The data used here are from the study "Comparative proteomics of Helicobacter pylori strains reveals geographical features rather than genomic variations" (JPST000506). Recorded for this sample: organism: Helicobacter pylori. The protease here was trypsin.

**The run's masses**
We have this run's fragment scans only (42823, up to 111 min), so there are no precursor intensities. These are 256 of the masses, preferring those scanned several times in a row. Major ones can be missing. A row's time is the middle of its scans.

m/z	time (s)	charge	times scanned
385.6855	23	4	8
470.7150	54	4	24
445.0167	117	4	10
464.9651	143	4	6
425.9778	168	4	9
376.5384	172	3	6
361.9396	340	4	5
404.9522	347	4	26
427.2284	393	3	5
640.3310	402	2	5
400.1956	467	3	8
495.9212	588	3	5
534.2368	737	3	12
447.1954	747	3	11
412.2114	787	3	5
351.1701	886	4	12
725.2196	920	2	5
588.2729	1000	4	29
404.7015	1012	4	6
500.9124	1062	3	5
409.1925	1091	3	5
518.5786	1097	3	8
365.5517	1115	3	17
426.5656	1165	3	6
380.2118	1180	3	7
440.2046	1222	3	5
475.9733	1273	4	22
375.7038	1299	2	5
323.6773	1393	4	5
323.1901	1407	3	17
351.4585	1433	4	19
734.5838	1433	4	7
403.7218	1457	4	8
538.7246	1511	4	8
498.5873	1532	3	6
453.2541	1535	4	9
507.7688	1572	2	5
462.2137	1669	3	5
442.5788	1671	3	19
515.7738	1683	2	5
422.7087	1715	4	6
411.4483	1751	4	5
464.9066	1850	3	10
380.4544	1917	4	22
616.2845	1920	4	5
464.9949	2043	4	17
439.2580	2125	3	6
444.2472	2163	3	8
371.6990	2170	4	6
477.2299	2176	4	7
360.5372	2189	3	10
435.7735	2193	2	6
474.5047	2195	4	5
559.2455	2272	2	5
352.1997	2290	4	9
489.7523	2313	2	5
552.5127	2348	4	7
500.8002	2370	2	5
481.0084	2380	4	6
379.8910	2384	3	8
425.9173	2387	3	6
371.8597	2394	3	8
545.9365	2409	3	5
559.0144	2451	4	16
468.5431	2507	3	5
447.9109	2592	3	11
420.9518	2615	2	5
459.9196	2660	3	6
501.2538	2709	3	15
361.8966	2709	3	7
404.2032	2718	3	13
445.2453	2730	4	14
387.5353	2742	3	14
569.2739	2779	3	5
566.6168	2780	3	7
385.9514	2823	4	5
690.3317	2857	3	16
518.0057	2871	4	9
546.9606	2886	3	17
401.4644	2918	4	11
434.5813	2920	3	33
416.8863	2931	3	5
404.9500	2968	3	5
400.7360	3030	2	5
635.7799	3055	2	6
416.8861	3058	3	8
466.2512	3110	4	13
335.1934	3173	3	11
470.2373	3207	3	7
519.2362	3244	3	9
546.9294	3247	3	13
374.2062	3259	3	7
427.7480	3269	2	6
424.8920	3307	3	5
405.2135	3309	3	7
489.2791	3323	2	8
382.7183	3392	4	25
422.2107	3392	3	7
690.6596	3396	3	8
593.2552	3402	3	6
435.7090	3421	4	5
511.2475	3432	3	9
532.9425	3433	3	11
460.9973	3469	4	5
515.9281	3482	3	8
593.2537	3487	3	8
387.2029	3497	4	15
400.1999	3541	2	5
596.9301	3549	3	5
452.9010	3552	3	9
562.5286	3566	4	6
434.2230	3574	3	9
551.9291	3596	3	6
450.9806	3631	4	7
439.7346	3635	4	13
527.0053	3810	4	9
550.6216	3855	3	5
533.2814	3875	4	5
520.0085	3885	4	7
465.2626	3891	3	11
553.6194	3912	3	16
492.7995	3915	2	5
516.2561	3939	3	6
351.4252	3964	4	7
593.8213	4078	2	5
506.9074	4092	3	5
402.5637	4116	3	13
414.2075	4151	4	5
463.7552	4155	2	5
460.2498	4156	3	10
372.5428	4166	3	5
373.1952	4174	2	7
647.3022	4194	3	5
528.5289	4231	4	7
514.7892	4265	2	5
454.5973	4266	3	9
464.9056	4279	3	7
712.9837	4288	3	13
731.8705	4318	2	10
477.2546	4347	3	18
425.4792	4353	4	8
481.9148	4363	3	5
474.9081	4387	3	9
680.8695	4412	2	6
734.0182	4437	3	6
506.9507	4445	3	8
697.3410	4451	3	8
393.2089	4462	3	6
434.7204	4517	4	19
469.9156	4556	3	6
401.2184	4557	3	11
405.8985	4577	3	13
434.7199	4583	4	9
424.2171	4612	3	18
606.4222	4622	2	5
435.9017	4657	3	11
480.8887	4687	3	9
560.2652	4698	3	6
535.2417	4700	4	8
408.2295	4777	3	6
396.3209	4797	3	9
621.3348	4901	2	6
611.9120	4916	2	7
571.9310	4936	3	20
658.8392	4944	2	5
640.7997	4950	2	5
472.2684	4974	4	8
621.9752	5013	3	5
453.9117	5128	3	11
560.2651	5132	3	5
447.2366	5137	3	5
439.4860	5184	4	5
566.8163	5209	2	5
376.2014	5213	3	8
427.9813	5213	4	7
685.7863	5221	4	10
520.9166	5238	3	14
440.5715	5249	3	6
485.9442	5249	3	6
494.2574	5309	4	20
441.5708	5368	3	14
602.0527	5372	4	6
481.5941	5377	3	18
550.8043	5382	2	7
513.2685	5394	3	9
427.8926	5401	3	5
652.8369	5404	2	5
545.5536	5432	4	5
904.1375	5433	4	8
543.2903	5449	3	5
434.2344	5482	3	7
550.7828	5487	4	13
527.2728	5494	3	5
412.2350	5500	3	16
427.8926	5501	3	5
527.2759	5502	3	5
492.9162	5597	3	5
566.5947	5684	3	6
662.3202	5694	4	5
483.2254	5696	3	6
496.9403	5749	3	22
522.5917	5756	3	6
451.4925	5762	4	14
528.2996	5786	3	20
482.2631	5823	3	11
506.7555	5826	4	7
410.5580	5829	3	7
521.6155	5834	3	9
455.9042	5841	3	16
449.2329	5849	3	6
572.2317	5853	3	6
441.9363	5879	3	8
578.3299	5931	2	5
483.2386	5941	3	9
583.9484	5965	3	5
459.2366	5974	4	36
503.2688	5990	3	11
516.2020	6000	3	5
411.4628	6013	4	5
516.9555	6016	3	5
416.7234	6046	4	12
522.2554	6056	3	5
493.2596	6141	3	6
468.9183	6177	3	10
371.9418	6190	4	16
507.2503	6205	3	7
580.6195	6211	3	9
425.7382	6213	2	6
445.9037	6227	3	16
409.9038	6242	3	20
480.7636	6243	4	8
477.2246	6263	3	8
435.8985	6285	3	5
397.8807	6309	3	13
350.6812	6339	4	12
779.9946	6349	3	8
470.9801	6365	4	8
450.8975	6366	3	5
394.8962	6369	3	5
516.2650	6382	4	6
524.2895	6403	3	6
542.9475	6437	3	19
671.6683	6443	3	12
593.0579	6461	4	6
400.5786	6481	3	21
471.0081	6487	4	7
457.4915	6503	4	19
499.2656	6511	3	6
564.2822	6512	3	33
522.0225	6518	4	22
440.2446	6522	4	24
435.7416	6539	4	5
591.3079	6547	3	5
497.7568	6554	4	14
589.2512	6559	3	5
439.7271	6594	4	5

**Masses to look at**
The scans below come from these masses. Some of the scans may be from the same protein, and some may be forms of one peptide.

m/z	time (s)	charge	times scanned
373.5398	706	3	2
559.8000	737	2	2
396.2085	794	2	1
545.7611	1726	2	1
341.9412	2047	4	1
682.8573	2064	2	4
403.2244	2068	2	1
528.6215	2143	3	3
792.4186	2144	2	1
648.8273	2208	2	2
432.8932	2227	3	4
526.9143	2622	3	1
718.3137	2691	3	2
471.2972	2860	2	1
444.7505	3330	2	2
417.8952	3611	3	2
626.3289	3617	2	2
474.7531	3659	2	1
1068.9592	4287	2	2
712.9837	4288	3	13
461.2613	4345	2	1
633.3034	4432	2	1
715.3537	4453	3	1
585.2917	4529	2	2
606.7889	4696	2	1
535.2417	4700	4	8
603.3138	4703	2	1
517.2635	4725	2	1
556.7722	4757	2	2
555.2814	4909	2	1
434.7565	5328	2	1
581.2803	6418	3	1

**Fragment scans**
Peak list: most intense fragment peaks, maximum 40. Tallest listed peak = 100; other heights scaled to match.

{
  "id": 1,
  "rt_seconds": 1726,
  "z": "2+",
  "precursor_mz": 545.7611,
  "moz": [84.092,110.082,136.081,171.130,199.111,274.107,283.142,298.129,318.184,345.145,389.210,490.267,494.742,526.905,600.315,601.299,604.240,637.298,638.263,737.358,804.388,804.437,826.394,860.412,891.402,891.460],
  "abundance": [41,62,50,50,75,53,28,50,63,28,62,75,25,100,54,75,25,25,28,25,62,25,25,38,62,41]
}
Fragment ions: no assignments
Peptide call: no reliable match

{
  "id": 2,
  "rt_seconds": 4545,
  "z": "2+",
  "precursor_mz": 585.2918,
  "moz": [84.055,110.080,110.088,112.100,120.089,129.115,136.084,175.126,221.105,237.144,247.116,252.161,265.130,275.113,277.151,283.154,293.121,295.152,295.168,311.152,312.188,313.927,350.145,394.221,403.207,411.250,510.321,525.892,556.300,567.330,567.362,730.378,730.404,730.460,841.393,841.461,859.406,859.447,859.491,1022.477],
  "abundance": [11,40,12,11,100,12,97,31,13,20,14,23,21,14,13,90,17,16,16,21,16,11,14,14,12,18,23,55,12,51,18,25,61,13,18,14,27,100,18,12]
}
Fragment ions:
y3 +VHR: 411.250
y4 +V: 510.321
y6 +YG: 730.404
y7 +E: 859.447
y2-NH3: 295.152
y3-NH3: 394.221
Imm-R: 129.115
Peptide call: FYEYGVVHR
P(correct): 99%
Protein: Threonine--tRNA ligase (thrS, P56071)

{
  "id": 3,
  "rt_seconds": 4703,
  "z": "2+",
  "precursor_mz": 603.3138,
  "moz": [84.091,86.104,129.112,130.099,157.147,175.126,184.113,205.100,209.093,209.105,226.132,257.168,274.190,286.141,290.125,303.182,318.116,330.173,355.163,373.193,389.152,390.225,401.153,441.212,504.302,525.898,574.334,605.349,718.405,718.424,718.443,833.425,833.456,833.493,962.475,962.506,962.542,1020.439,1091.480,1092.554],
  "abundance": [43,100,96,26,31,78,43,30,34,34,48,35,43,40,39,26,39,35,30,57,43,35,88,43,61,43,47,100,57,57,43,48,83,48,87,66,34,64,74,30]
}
Fragment ions:
y2 +VR: 274.190
y4 +MV: 504.302
y5 +T: 605.349
y5 2+: 303.182
y6 +I: 718.424
y7 +D: 833.456
y8 +E: 962.506
y2-NH3: 257.168
b3-H2O: 355.163
Peptide call: DKEDITMVVR
P(correct): 99%
Protein: HAAAP family serine/threonine permease (C2842_00715, A0AAC8SAV1)

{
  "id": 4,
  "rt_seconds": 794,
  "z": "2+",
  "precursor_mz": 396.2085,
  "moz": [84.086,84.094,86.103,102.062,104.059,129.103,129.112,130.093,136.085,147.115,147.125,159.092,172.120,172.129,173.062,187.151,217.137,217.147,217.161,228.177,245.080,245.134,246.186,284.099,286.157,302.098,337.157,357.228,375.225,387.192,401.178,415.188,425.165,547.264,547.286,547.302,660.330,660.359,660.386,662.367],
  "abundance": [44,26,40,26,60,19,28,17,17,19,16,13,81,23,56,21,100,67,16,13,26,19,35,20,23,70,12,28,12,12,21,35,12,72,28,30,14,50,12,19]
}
Fragment ions:
y1 +K: 147.115
y2 +V: 246.186
y3 +E: 375.225
y5 +GD: 547.264
y6 +I: 660.359
b2 +MI: 245.134
y1-H2O: 129.103
a2: 217.137
prec-H2O 2+: 387.192
internal GDE: 302.098
internal IGDE: 415.188
Peptide call: MIGDEVK
P(correct): 98%
Protein: Tryptophan synthase beta chain (trpB, P56142)

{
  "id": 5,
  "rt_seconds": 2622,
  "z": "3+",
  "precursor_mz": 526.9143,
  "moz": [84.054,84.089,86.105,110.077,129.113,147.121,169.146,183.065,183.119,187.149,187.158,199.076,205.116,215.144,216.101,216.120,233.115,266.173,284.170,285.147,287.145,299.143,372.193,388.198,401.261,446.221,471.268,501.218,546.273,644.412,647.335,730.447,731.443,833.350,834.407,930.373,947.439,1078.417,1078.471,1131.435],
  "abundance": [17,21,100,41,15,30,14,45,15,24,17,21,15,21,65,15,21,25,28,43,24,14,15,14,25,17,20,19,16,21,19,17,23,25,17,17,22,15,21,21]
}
Fragment ions:
y2 +HK: 284.170
y3 2+ +F: 216.120
y4 +D: 546.273
y8: 947.439
y9 +M: 1078.471
b2 +IT: 215.144
a2: 187.149
Peptide call: ITSQAMNGETDFHK
P(correct): 90%
Protein: Phosphoserine phosphatase (BIZ48_03130, A0A1Q9J9Z7)

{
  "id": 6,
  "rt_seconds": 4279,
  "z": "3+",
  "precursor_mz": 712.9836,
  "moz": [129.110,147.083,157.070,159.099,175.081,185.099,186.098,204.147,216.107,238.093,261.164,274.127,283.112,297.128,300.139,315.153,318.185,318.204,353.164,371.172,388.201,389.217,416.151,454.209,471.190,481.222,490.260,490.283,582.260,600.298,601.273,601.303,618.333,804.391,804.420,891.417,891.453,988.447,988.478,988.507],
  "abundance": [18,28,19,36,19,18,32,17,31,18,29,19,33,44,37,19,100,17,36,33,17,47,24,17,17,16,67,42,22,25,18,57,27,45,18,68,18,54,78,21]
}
Fragment ions:
y5: 389.217
y6 +T: 490.260
y7 +Q: 618.333
y8 +W: 804.391
y9 +S: 891.417
y10 +P: 988.478
y7-H2O: 600.298
y7-NH3: 601.303
internal PSW: 371.172
Peptide call: SSSNGMANNANTPSWQTAGGGK
P(correct): 90%
Protein: a variant or close relative of HopQ (hopQ, Q3KRW5)

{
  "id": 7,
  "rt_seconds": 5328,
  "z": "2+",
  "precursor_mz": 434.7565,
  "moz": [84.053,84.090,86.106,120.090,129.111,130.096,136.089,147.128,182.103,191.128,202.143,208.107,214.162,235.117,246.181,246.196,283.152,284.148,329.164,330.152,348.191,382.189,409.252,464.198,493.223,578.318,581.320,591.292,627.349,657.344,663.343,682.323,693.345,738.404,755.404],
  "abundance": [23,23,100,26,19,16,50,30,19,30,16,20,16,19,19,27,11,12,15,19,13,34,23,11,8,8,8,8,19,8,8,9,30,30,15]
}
Fragment ions:
y2 +VK: 246.181
y3 +Y: 409.252
y5 +AF: 627.349
y6 +Q: 755.404
Peptide call: IQAFYVK
P(correct): 90%
Protein: Exonuclease (HGK51_01825, A0ABD7CBT4)

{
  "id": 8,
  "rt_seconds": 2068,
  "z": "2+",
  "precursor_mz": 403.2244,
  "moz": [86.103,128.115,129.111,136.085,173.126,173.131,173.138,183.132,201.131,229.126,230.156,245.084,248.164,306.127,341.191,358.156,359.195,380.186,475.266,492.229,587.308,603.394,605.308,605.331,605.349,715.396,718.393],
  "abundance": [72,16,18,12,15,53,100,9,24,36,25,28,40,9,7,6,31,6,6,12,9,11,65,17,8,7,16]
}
Fragment ions:
y2 +TK: 248.164
y4 +DE: 492.229
y5 +L: 605.308
y6 +I: 718.393
y3-H2O: 359.195
y5-H2O: 587.308
a2: 173.131
Peptide call: SILDETK
P(correct): 95%
Protein: Protein-export membrane protein SecG (AA973_05685, A0A1A9H9M8)

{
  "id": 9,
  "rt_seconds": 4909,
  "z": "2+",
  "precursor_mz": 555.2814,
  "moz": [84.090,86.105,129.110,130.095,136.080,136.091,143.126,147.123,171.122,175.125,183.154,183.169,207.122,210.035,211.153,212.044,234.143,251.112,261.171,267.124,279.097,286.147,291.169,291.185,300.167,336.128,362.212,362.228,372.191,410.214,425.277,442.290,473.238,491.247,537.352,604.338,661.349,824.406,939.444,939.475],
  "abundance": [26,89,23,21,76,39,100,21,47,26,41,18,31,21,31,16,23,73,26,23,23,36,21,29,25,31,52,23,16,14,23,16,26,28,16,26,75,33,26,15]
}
Fragment ions:
y2 +SK: 234.143
y3 +G: 291.169
y5 +EA: 491.247
y6 +L: 604.338
y7 +G: 661.349
y8 +Y: 824.406
y9 +D: 939.444
y5-H2O: 473.238
Peptide call: GLDYGLEAGSK
P(correct): 99%
Protein: Arginine decarboxylase (AM496_03255, A0ABD4B6K2)

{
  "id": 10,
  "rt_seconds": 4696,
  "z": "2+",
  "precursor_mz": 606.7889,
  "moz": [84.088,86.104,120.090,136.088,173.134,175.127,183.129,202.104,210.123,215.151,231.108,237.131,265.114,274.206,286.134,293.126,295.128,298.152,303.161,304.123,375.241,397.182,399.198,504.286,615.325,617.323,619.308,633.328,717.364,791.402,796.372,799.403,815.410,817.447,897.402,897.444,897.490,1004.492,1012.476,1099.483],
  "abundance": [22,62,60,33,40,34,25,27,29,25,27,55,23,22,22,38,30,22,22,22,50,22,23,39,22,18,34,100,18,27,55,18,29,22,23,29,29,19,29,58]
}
Fragment ions:
y3 +LSR: 375.241
y4 +Q[Deamidated]: 504.286
y5 +E: 633.328
y7 +TY: 897.444
y8 +D: 1012.476
y5-H2O: 615.325
b4-H2O: 399.198
a2: 173.134
Peptide call: LSDTYEQ[Deamidated]LSR
P(correct): 99%
Protein: HopQ (hopQ, Q3KRW5)

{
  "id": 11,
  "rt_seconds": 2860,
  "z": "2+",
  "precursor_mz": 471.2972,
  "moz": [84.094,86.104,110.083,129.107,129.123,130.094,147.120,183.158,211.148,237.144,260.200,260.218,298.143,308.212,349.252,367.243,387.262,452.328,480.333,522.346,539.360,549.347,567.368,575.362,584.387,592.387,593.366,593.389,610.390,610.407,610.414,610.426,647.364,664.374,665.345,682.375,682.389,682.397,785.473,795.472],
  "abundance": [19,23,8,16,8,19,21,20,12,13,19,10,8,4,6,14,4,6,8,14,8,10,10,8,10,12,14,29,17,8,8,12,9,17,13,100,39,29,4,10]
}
Fragment ions:
y2 +IK: 260.200
y7: 785.473
b3 +RPI: 367.243
b4 +L: 480.333
b5 +S: 567.368
b6 +D: 682.389
b7 +I: 795.472
b5-H2O: 549.347
b6-H2O: 664.374
Peptide call: RPILSDIK
P(correct): 99%
Protein: Replicative DNA helicase (A0A6F8EFF1)

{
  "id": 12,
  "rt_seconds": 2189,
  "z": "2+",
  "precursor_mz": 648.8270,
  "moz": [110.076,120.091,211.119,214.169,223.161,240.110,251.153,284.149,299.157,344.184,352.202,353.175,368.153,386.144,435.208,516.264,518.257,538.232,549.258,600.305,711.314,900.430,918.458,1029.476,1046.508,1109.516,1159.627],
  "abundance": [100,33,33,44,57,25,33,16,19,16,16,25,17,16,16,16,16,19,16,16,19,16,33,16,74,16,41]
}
Fragment ions:
y3 +MER: 435.208
y7: 918.458
y8 +Q: 1046.508
b2 +HL: 251.153
y7-H2O: 900.430
y8-NH3: 1029.476
Peptide call: HLQQLQNMER
P(correct): 90%
Protein: Replicative DNA helicase (A0A6F8EFF1)

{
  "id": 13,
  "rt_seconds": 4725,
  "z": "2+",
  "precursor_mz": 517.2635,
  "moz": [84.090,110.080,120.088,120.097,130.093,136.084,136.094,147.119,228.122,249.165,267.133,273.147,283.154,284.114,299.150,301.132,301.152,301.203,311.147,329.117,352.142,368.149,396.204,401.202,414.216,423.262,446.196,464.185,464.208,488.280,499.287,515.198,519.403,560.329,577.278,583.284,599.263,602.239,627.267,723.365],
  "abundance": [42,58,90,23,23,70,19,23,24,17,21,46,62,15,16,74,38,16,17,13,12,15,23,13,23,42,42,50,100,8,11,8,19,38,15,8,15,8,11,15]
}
Fragment ions:
y3 +YIK: 423.262
y4 +H: 560.329
Peptide call: FYYHYIK
P(correct): 85%
Protein: Exonuclease (HGK51_01825, A0ABD7CBT4)

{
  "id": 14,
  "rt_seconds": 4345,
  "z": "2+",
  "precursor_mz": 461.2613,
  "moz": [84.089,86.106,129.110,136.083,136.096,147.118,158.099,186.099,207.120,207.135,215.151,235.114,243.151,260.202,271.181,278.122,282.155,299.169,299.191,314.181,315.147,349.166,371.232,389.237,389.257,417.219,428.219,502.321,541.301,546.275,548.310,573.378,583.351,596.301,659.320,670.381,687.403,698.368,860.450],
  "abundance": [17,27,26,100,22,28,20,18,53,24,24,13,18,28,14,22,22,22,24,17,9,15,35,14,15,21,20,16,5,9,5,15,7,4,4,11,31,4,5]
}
Fragment ions:
y2 +LK: 260.202
y3 +E: 389.237
y4 +I: 502.321
y6 +NA: 687.403
y3-H2O: 371.232
y4-NH3 2+: 243.151
y6-NH3: 670.381
y7-NH3 2+: 417.219
internal NAI: 299.169
Peptide call: AYNAIELK
P(correct): 98%
Protein: Quinolinate synthase (nadA, Q9ZJN1)

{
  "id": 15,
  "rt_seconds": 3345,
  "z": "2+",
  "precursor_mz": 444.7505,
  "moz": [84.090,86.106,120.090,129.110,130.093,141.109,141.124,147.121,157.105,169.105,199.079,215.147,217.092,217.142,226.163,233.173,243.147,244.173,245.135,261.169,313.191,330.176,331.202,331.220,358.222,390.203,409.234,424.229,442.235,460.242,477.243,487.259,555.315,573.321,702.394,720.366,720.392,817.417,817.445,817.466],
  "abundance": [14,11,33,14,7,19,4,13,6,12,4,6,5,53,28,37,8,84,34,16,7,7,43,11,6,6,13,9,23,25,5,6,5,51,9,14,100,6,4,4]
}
Fragment ions:
y3 +SPK: 331.202
y4 +E: 460.242
y5 +I: 573.321
y6 +F: 720.392
y7 +P: 817.445
y7 2+: 409.234
y3-H2O: 313.191
y4-H2O: 442.235
y5-H2O: 555.315
y6-H2O: 702.394
internal FIE: 390.203
internal PFIE: 487.259
Peptide call: APFIESPK
P(correct): 99%
Protein: Protein-export membrane protein SecG (AA973_05685, A0A1A9H9M8)

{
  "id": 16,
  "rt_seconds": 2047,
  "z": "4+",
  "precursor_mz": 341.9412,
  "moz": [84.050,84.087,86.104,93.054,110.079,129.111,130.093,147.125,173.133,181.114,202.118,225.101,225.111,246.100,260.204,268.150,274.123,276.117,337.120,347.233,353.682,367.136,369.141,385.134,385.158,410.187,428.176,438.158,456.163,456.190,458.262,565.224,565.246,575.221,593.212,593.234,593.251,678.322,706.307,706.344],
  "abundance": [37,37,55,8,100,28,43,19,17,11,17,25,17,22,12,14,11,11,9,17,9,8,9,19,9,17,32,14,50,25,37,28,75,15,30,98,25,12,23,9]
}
Fragment ions:
y2 +LK: 260.204
y3 +S: 347.233
b2 +HS: 225.101
b3 +C[Carbamidomethyl]: 385.134
b5 +AH: 593.234
y4-NH3: 458.262
b4-H2O: 438.158
b5-H2O: 575.221
internal C[Carbamidomethyl]AH: 369.141
Peptide call: HSC[Carbamidomethyl]AHLLAQSLK
P(correct): 98%
Protein: Threonine--tRNA ligase (thrS, P56071)

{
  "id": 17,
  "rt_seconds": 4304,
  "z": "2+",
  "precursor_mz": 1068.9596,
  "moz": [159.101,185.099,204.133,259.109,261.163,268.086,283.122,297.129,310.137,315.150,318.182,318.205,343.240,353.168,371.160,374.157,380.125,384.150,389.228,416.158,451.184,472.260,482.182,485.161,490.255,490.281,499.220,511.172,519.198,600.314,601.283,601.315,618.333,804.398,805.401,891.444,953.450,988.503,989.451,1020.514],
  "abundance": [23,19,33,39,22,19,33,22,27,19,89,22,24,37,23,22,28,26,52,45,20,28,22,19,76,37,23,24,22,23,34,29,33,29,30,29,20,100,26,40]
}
Same neutral mass as scan 6, in a different charge state and at about the same time. The peaks in common include that scan's y6, y7 and y8.
Fragment ions:
y2 +GK: 204.133
y3 +G: 261.163
y4 +G: 318.182
y6 +TA: 490.255
y7 +Q: 618.333
y8 +W: 804.398
y9 +S: 891.444
y10 +P: 988.503
y6-H2O: 472.260
y7-H2O: 600.314
y7-NH3: 601.283
internal SNG: 259.109
internal NGMA: 374.157
y8 13C: 805.401
Peptide call: SSSNGMANNANTPSWQTAGGGK
P(correct): 90%
Protein: a variant or close relative of HopQ (hopQ, Q3KRW5)

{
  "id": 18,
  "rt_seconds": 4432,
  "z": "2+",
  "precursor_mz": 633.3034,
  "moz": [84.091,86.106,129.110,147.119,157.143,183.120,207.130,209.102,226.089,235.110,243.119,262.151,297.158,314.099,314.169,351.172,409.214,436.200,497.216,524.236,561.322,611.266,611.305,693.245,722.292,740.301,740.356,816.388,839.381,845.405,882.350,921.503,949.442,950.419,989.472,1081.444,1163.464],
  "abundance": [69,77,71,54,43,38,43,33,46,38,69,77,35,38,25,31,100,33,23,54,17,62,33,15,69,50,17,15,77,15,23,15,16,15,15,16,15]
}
Fragment ions:
y3 +FDK: 409.214
y4 +D: 524.236
y5 +S: 611.266
y6 +E: 740.301
y7 +V: 839.381
y6-H2O: 722.292
y8-H2O: 949.442
y8-NH3: 950.419
Peptide call: LANQVESDFDK
P(correct): 99%
Protein: HopQ (hopQ, Q3KRW5) (or a close relative)

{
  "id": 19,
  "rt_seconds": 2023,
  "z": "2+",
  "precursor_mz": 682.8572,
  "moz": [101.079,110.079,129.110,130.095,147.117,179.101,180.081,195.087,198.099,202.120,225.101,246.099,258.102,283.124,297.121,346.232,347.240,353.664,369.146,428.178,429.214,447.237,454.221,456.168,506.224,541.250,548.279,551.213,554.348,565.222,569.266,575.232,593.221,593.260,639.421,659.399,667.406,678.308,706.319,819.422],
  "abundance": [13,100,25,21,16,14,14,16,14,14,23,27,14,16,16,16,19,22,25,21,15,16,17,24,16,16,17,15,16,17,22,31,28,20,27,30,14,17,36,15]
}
Fragment ions:
y6: 659.399
b2 +HS: 225.101
b4 +C[Carbamidomethyl]A: 456.168
b5 +H: 593.221
b6 +L: 706.319
b6 2+: 353.664
a4: 428.178
Peptide call: HSC[Carbamidomethyl]AHLLAQSLK
P(correct): 90%
Protein: Threonine--tRNA ligase (thrS, P56071)

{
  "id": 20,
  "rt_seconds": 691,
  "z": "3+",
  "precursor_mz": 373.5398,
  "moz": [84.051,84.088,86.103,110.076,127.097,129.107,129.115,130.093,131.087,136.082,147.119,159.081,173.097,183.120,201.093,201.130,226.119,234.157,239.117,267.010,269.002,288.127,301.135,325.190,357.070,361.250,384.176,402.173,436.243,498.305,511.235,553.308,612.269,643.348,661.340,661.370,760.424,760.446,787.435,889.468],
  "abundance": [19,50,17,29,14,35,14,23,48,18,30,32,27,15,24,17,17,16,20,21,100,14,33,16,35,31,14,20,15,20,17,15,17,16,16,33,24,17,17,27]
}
Fragment ions:
y3 +TLK: 361.250
y4 +H: 498.305
y5 +Y: 661.370
y6 +V: 760.446
y7 +E: 889.468
y5-H2O: 643.348
y7-H2O 2+: 436.243
Peptide call: ASAEVYHTLK
P(correct): 99%
Protein: Enolase (eno, P48285)

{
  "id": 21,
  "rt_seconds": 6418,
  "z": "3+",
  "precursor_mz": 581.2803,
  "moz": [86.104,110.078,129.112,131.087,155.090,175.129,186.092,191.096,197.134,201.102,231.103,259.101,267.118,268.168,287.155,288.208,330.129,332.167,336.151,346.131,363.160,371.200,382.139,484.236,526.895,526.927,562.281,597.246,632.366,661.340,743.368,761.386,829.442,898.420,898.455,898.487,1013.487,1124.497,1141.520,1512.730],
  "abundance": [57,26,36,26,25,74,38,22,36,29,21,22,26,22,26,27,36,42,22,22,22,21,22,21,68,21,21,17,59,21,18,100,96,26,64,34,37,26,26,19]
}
Fragment ions:
y2 +LR: 288.208
y5 +C[Carbamidomethyl]AI: 632.366
y6 +E: 761.386
y7 +H: 898.455
y8 +D: 1013.487
y9 +Q: 1141.520
y12 +EEI: 1512.730
y9-NH3: 1124.497
internal AEE: 330.129
internal DHE: 382.139
Peptide call: ASAEEIQDHEC[Carbamidomethyl]AILR
P(correct): 99%
Protein: CDP-diacylglycerol pyrophosphatase (cdh, A0ABD7CFA9)

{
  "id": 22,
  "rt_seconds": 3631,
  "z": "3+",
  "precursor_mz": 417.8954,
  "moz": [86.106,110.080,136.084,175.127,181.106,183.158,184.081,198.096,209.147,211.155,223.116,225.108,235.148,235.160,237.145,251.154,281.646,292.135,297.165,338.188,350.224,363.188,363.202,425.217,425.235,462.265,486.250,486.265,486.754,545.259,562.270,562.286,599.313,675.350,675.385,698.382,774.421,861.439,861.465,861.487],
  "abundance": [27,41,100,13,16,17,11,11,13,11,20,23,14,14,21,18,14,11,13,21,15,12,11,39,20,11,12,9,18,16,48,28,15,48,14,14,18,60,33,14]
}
Fragment ions:
y2 +YR: 338.188
y3 +S: 425.217
y4 +H: 562.270
y4 2+: 281.646
y5 +L: 675.350
y6 +V: 774.421
y7 +S: 861.465
y4-NH3: 545.259
y8-H2O 2+: 486.250
y8-NH3 2+: 486.754
a2: 235.148
a3: 363.202
Peptide call: VYQSVLHSYR
P(correct): 99%
Protein: a variant or close relative of Threonine--tRNA ligase (thrS, P56071)

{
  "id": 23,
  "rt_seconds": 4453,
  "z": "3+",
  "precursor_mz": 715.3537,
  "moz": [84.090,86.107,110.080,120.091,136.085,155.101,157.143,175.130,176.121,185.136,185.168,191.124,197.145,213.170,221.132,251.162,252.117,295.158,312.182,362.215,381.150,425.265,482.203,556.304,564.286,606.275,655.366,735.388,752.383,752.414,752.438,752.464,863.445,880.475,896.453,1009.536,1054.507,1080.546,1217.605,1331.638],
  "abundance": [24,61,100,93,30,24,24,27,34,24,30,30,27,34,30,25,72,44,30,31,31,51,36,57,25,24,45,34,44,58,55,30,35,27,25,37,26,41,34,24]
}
Fragment ions:
y2 +HR: 312.182
y3 +I: 425.265
y4 +M: 556.304
y5 +V: 655.366
y6 +P: 752.414
y7 +Q: 880.475
y8 +E: 1009.536
y9 +A: 1080.546
y10 +H: 1217.605
y11 +N: 1331.638
y6-NH3: 735.388
y7-NH3: 863.445
internal NEH: 381.150
Peptide call: LAFTNEHNHAEQPVMIHR
P(correct): 99%
Protein: a variant or close relative of Threonine--tRNA ligase (thrS, P56071)

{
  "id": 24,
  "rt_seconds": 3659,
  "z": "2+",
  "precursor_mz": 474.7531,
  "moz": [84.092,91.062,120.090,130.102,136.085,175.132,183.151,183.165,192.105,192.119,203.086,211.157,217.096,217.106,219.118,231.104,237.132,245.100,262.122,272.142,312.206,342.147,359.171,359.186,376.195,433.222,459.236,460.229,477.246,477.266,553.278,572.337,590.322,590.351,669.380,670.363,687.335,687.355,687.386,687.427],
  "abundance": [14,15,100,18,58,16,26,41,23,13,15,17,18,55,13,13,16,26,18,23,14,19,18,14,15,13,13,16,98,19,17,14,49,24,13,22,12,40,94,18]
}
Fragment ions:
y3 +SNR: 376.195
y4 +T: 477.246
y5 +L: 590.322
y6 +P: 687.386
b2 +FN: 262.122
b3 +P: 359.171
y4-H2O: 459.236
y6-H2O: 669.380
y6-NH3: 670.363
b3-NH3: 342.147
Peptide call: FNPLTSNR
P(correct): 95%
Protein: CDP-diacylglycerol pyrophosphatase (cdh, A0ABD7CFA9)

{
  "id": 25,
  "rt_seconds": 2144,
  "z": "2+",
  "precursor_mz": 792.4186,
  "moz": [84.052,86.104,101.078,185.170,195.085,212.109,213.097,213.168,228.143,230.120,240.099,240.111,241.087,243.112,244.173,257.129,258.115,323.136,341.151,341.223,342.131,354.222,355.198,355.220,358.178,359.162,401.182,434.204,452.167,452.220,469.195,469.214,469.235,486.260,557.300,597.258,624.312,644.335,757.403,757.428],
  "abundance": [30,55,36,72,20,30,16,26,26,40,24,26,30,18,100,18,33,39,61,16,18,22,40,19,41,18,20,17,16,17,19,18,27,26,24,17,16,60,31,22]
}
Fragment ions:
y4: 486.260
y5 +A: 557.300
y6 +S: 644.335
y7 +L: 757.428
b3 +IVQ: 341.223
y3-NH3: 355.198
y4-NH3: 469.235
Peptide call: IVQETQQLSANQPK
P(correct): 90%
Protein: HopQ (hopQ, Q3KRW5)

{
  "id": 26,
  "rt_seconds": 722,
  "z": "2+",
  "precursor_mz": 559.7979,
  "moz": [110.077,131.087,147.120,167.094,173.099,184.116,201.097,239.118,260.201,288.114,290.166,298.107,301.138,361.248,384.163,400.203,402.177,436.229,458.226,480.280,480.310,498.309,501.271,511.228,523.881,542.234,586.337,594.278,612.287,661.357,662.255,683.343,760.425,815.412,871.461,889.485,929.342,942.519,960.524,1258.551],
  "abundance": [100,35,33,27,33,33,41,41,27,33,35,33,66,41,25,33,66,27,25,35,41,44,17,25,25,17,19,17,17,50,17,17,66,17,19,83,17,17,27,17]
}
The same neutral mass as scan 20, at another charge. The peaks in common include that scan's y3, y4, y5 and y7.
Fragment ions:
y2 +LK: 260.201
y3 +T: 361.248
y4 +H: 498.309
y5 +Y: 661.357
y6 +V: 760.425
y7 +E: 889.485
y8 +A: 960.524
b5: 458.226
y7-H2O: 871.461
y7-H2O 2+: 436.229
y8-H2O: 942.519
internal VYH: 400.203
internal YHT: 402.177
Peptide call: ASAEVYHTLK
P(correct): 99%
Protein: Enolase (eno, P48285)

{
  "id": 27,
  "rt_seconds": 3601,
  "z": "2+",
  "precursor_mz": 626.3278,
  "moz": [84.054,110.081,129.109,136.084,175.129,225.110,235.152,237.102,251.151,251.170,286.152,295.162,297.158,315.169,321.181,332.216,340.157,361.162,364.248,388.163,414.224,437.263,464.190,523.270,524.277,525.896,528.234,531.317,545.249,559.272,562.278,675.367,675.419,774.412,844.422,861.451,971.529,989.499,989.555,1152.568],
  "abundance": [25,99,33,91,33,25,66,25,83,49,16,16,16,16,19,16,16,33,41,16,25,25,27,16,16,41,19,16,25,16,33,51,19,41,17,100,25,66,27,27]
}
The same neutral mass as scan 22, at another charge and at about the same time. Recurring here: scan 22's y4, y6 and y7.
Fragment ions:
y4: 562.278
y5 +L: 675.367
y6 +V: 774.412
y7 +S: 861.451
y8 +Q: 989.499
y9 +Y: 1152.568
b7 2+: 414.224
y4-NH3: 545.249
y7-NH3: 844.422
Peptide call: VYQSVLHSYR
P(correct): 99%
Protein: a variant or close relative of Threonine--tRNA ligase (thrS, P56071)

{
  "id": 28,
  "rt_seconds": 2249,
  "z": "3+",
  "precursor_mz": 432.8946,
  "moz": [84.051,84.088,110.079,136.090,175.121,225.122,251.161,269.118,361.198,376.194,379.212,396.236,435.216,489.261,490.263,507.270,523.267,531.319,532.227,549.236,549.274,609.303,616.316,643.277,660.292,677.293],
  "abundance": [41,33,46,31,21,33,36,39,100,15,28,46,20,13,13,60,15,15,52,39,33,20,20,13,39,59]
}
Fragment ions:
y1 +R: 175.121
y4 +NME: 549.236
y5 +Q: 677.293
b3 +HLQ: 379.212
b4 +Q: 507.270
y4-NH3: 532.227
b3-H2O: 361.198
b4-H2O: 489.261
Peptide call: HLQQLQNMER
P(correct): 90%
Protein: Replicative DNA helicase (A0A6F8EFF1)

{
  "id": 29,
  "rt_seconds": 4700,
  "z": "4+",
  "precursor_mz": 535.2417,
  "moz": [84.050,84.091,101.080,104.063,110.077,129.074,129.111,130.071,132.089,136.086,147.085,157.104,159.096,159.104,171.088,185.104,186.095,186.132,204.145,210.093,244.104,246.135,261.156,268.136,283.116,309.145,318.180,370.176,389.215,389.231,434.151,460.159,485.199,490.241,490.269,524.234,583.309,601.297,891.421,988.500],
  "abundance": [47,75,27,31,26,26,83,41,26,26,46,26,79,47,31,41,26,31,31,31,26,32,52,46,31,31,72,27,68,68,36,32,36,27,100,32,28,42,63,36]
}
Relative to scan 6, the neutral mass is about 1.01 Da heavier. The peaks in common include that scan's y5, y6, y9 and y10.
Fragment ions:
y3 +GGK: 261.156
y4 +G: 318.180
y5 +A: 389.215
y6 +T: 490.269
y9 +SWQ: 891.421
y10 +P: 988.500
b5: 434.151
y7-NH3: 601.297
Peptide call: SSSN[Deamidated]GMANNANTPSWQTAGGGK
P(correct): 65%
Not ruled out: SSSNGMANNANTPSWQTAGGGK selected as M+1 (prob. 10%)
A deamidated peptide is hard to tell from a heavier isotope of the unmodified one.
Protein: a variant or close relative of HopQ (hopQ, Q3KRW5), if the peptide is right

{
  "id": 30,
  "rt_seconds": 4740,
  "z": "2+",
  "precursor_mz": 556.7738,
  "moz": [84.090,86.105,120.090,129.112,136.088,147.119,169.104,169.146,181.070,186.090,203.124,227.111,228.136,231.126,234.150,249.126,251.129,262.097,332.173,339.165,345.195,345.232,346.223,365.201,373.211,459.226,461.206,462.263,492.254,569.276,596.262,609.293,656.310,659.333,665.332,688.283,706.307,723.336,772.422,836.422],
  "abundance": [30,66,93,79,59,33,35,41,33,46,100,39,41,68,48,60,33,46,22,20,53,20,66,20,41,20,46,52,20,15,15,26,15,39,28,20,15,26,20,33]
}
Fragment ions:
y4: 462.263
y5 +M[Oxidation]: 609.293
y6 +N: 723.336
y7 +L: 836.422
y8 2+ +F: 492.254
y6-NH3: 706.307
y7-CH4SO: 772.422
a2: 249.126
Peptide call: EFLNM[Oxidation]VESK
P(correct): 90%
Protein: Threonine--tRNA ligase (thrS, P56071)

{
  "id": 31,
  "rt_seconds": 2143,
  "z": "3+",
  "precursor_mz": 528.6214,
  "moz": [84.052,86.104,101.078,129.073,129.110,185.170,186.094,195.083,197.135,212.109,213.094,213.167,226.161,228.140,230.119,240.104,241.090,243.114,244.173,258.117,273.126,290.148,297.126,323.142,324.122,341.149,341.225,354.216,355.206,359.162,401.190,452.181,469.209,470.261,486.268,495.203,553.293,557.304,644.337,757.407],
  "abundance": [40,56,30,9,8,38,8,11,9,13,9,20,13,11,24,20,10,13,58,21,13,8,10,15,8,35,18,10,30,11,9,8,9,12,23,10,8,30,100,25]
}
Same neutral mass as scan 25, in a different charge state and at about the same time. Recurring here: scan 25's y4, y5 and y6.
Fragment ions:
y4: 486.268
y5 +A: 557.304
y6 +S: 644.337
b4: 470.261
y3-H2O: 354.216
b5-H2O: 553.293
Peptide call: IVQETQQLSANQPK
P(correct): 90%
Protein: HopQ (hopQ, Q3KRW5)

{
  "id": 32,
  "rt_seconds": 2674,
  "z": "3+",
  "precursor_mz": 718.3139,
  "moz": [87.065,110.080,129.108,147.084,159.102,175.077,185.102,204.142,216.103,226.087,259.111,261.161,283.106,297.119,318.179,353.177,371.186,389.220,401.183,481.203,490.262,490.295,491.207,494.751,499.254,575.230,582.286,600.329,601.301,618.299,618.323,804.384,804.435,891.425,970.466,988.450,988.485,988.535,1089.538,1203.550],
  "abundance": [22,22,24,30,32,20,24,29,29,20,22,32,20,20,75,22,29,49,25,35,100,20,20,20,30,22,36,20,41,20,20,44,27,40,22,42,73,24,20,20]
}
Against scan 6, this peptide measures about 15.99 Da heavier. Shared peaks include that scan's y5, y6, y7, y9 and y10.
Fragment ions:
y4: 318.179
y5 +A: 389.220
y6 +T: 490.262
y7 +Q: 618.323
y9 +SW: 891.425
y10 +P: 988.485
y10 2+: 494.751
y11 +T: 1089.538
y7-NH3: 601.301
y10-H2O: 970.466
internal NANT: 401.183
Peptide call: SSSNGM[Oxidation]ANNANTPSWQTAGGGK
P(correct): 90%
Protein: a variant or close relative of HopQ (hopQ, Q3KRW5)

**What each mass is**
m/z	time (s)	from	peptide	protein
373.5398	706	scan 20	ASAEVYHTLK	eno
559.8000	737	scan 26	ASAEVYHTLK	eno
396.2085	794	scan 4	MIGDEVK	trpB
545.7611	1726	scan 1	unknown	-
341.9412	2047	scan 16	HSC[Carbamidomethyl]AHLLAQSLK	thrS
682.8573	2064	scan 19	HSC[Carbamidomethyl]AHLLAQSLK	thrS
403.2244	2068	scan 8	SILDETK	Protein-export membrane protein SecG (A0A1A9H9M8)
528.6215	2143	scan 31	IVQETQQLSANQPK	hopQ
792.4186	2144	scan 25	IVQETQQLSANQPK	hopQ
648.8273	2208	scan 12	HLQQLQNMER	Replicative DNA helicase (A0A6F8EFF1)
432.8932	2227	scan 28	HLQQLQNMER	Replicative DNA helicase (A0A6F8EFF1)
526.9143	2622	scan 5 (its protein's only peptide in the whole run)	ITSQAMNGETDFHK	Phosphoserine phosphatase (A0A1Q9J9Z7) (rests on one peptide)
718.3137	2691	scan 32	SSSNGM[Oxidation]ANNANTPSWQTAGGGK	a variant or close relative of hopQ
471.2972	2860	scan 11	RPILSDIK	Replicative DNA helicase (A0A6F8EFF1)
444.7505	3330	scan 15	APFIESPK	Protein-export membrane protein SecG (A0A1A9H9M8)
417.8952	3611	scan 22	VYQSVLHSYR	a variant or close relative of thrS
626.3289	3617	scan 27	VYQSVLHSYR	a variant or close relative of thrS
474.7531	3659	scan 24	FNPLTSNR	cdh
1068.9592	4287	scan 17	SSSNGMANNANTPSWQTAGGGK	a variant or close relative of hopQ
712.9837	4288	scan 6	SSSNGMANNANTPSWQTAGGGK	a variant or close relative of hopQ
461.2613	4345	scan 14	AYNAIELK	nadA
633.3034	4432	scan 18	LANQVESDFDK	hopQ (or a close relative)
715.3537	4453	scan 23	LAFTNEHNHAEQPVMIHR	a variant or close relative of thrS
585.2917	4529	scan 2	FYEYGVVHR	thrS
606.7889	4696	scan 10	LSDTYEQ[Deamidated]LSR	hopQ
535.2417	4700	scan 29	SSSN[Deamidated]GMANNANTPSWQTAGGGK (uncertain)	a variant or close relative of hopQ, if the peptide is right
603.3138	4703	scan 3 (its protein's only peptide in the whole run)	DKEDITMVVR	HAAAP family serine/threonine permease (A0AAC8SAV1) (rests on one peptide)
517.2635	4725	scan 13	FYYHYIK	Exonuclease (A0ABD7CBT4)
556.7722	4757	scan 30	EFLNM[Oxidation]VESK	thrS
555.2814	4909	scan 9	GLDYGLEAGSK	Arginine decarboxylase (A0ABD4B6K2)
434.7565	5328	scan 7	IQAFYVK	Exonuclease (A0ABD7CBT4)
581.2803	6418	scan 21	ASAEEIQDHEC[Carbamidomethyl]AILR	cdh

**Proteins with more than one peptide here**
- Scans 2, 16, 19, 22, 23, 27 and 30: 5 peptides of Threonine--tRNA ligase (thrS, P56071) or of its close relatives.
- Scans 6, 10, 17, 18, 25, 31 and 32: 4 peptides of HopQ (hopQ, Q3KRW5) or of its close relatives. Scan 29 may belong here too.
- Scans 7 and 13: 2 peptides of Exonuclease (HGK51_01825, A0ABD7CBT4). These scans cover residues 545-551 and 615-621 of its 778 residues.
- Scans 8 and 15: 2 peptides of Protein-export membrane protein SecG (AA973_05685, A0A1A9H9M8). These scans cover residues 79-85 and 139-146 of its 199 residues.
- Scans 11, 12 and 28: 2 peptides of Replicative DNA helicase (A0A6F8EFF1). These scans cover residues 6-15 and 366-373 of its 488 residues.
- Scans 21 and 24: 2 peptides of CDP-diacylglycerol pyrophosphatase (cdh, A0ABD7CFA9). These scans cover residues 277-299 of its 299 residues.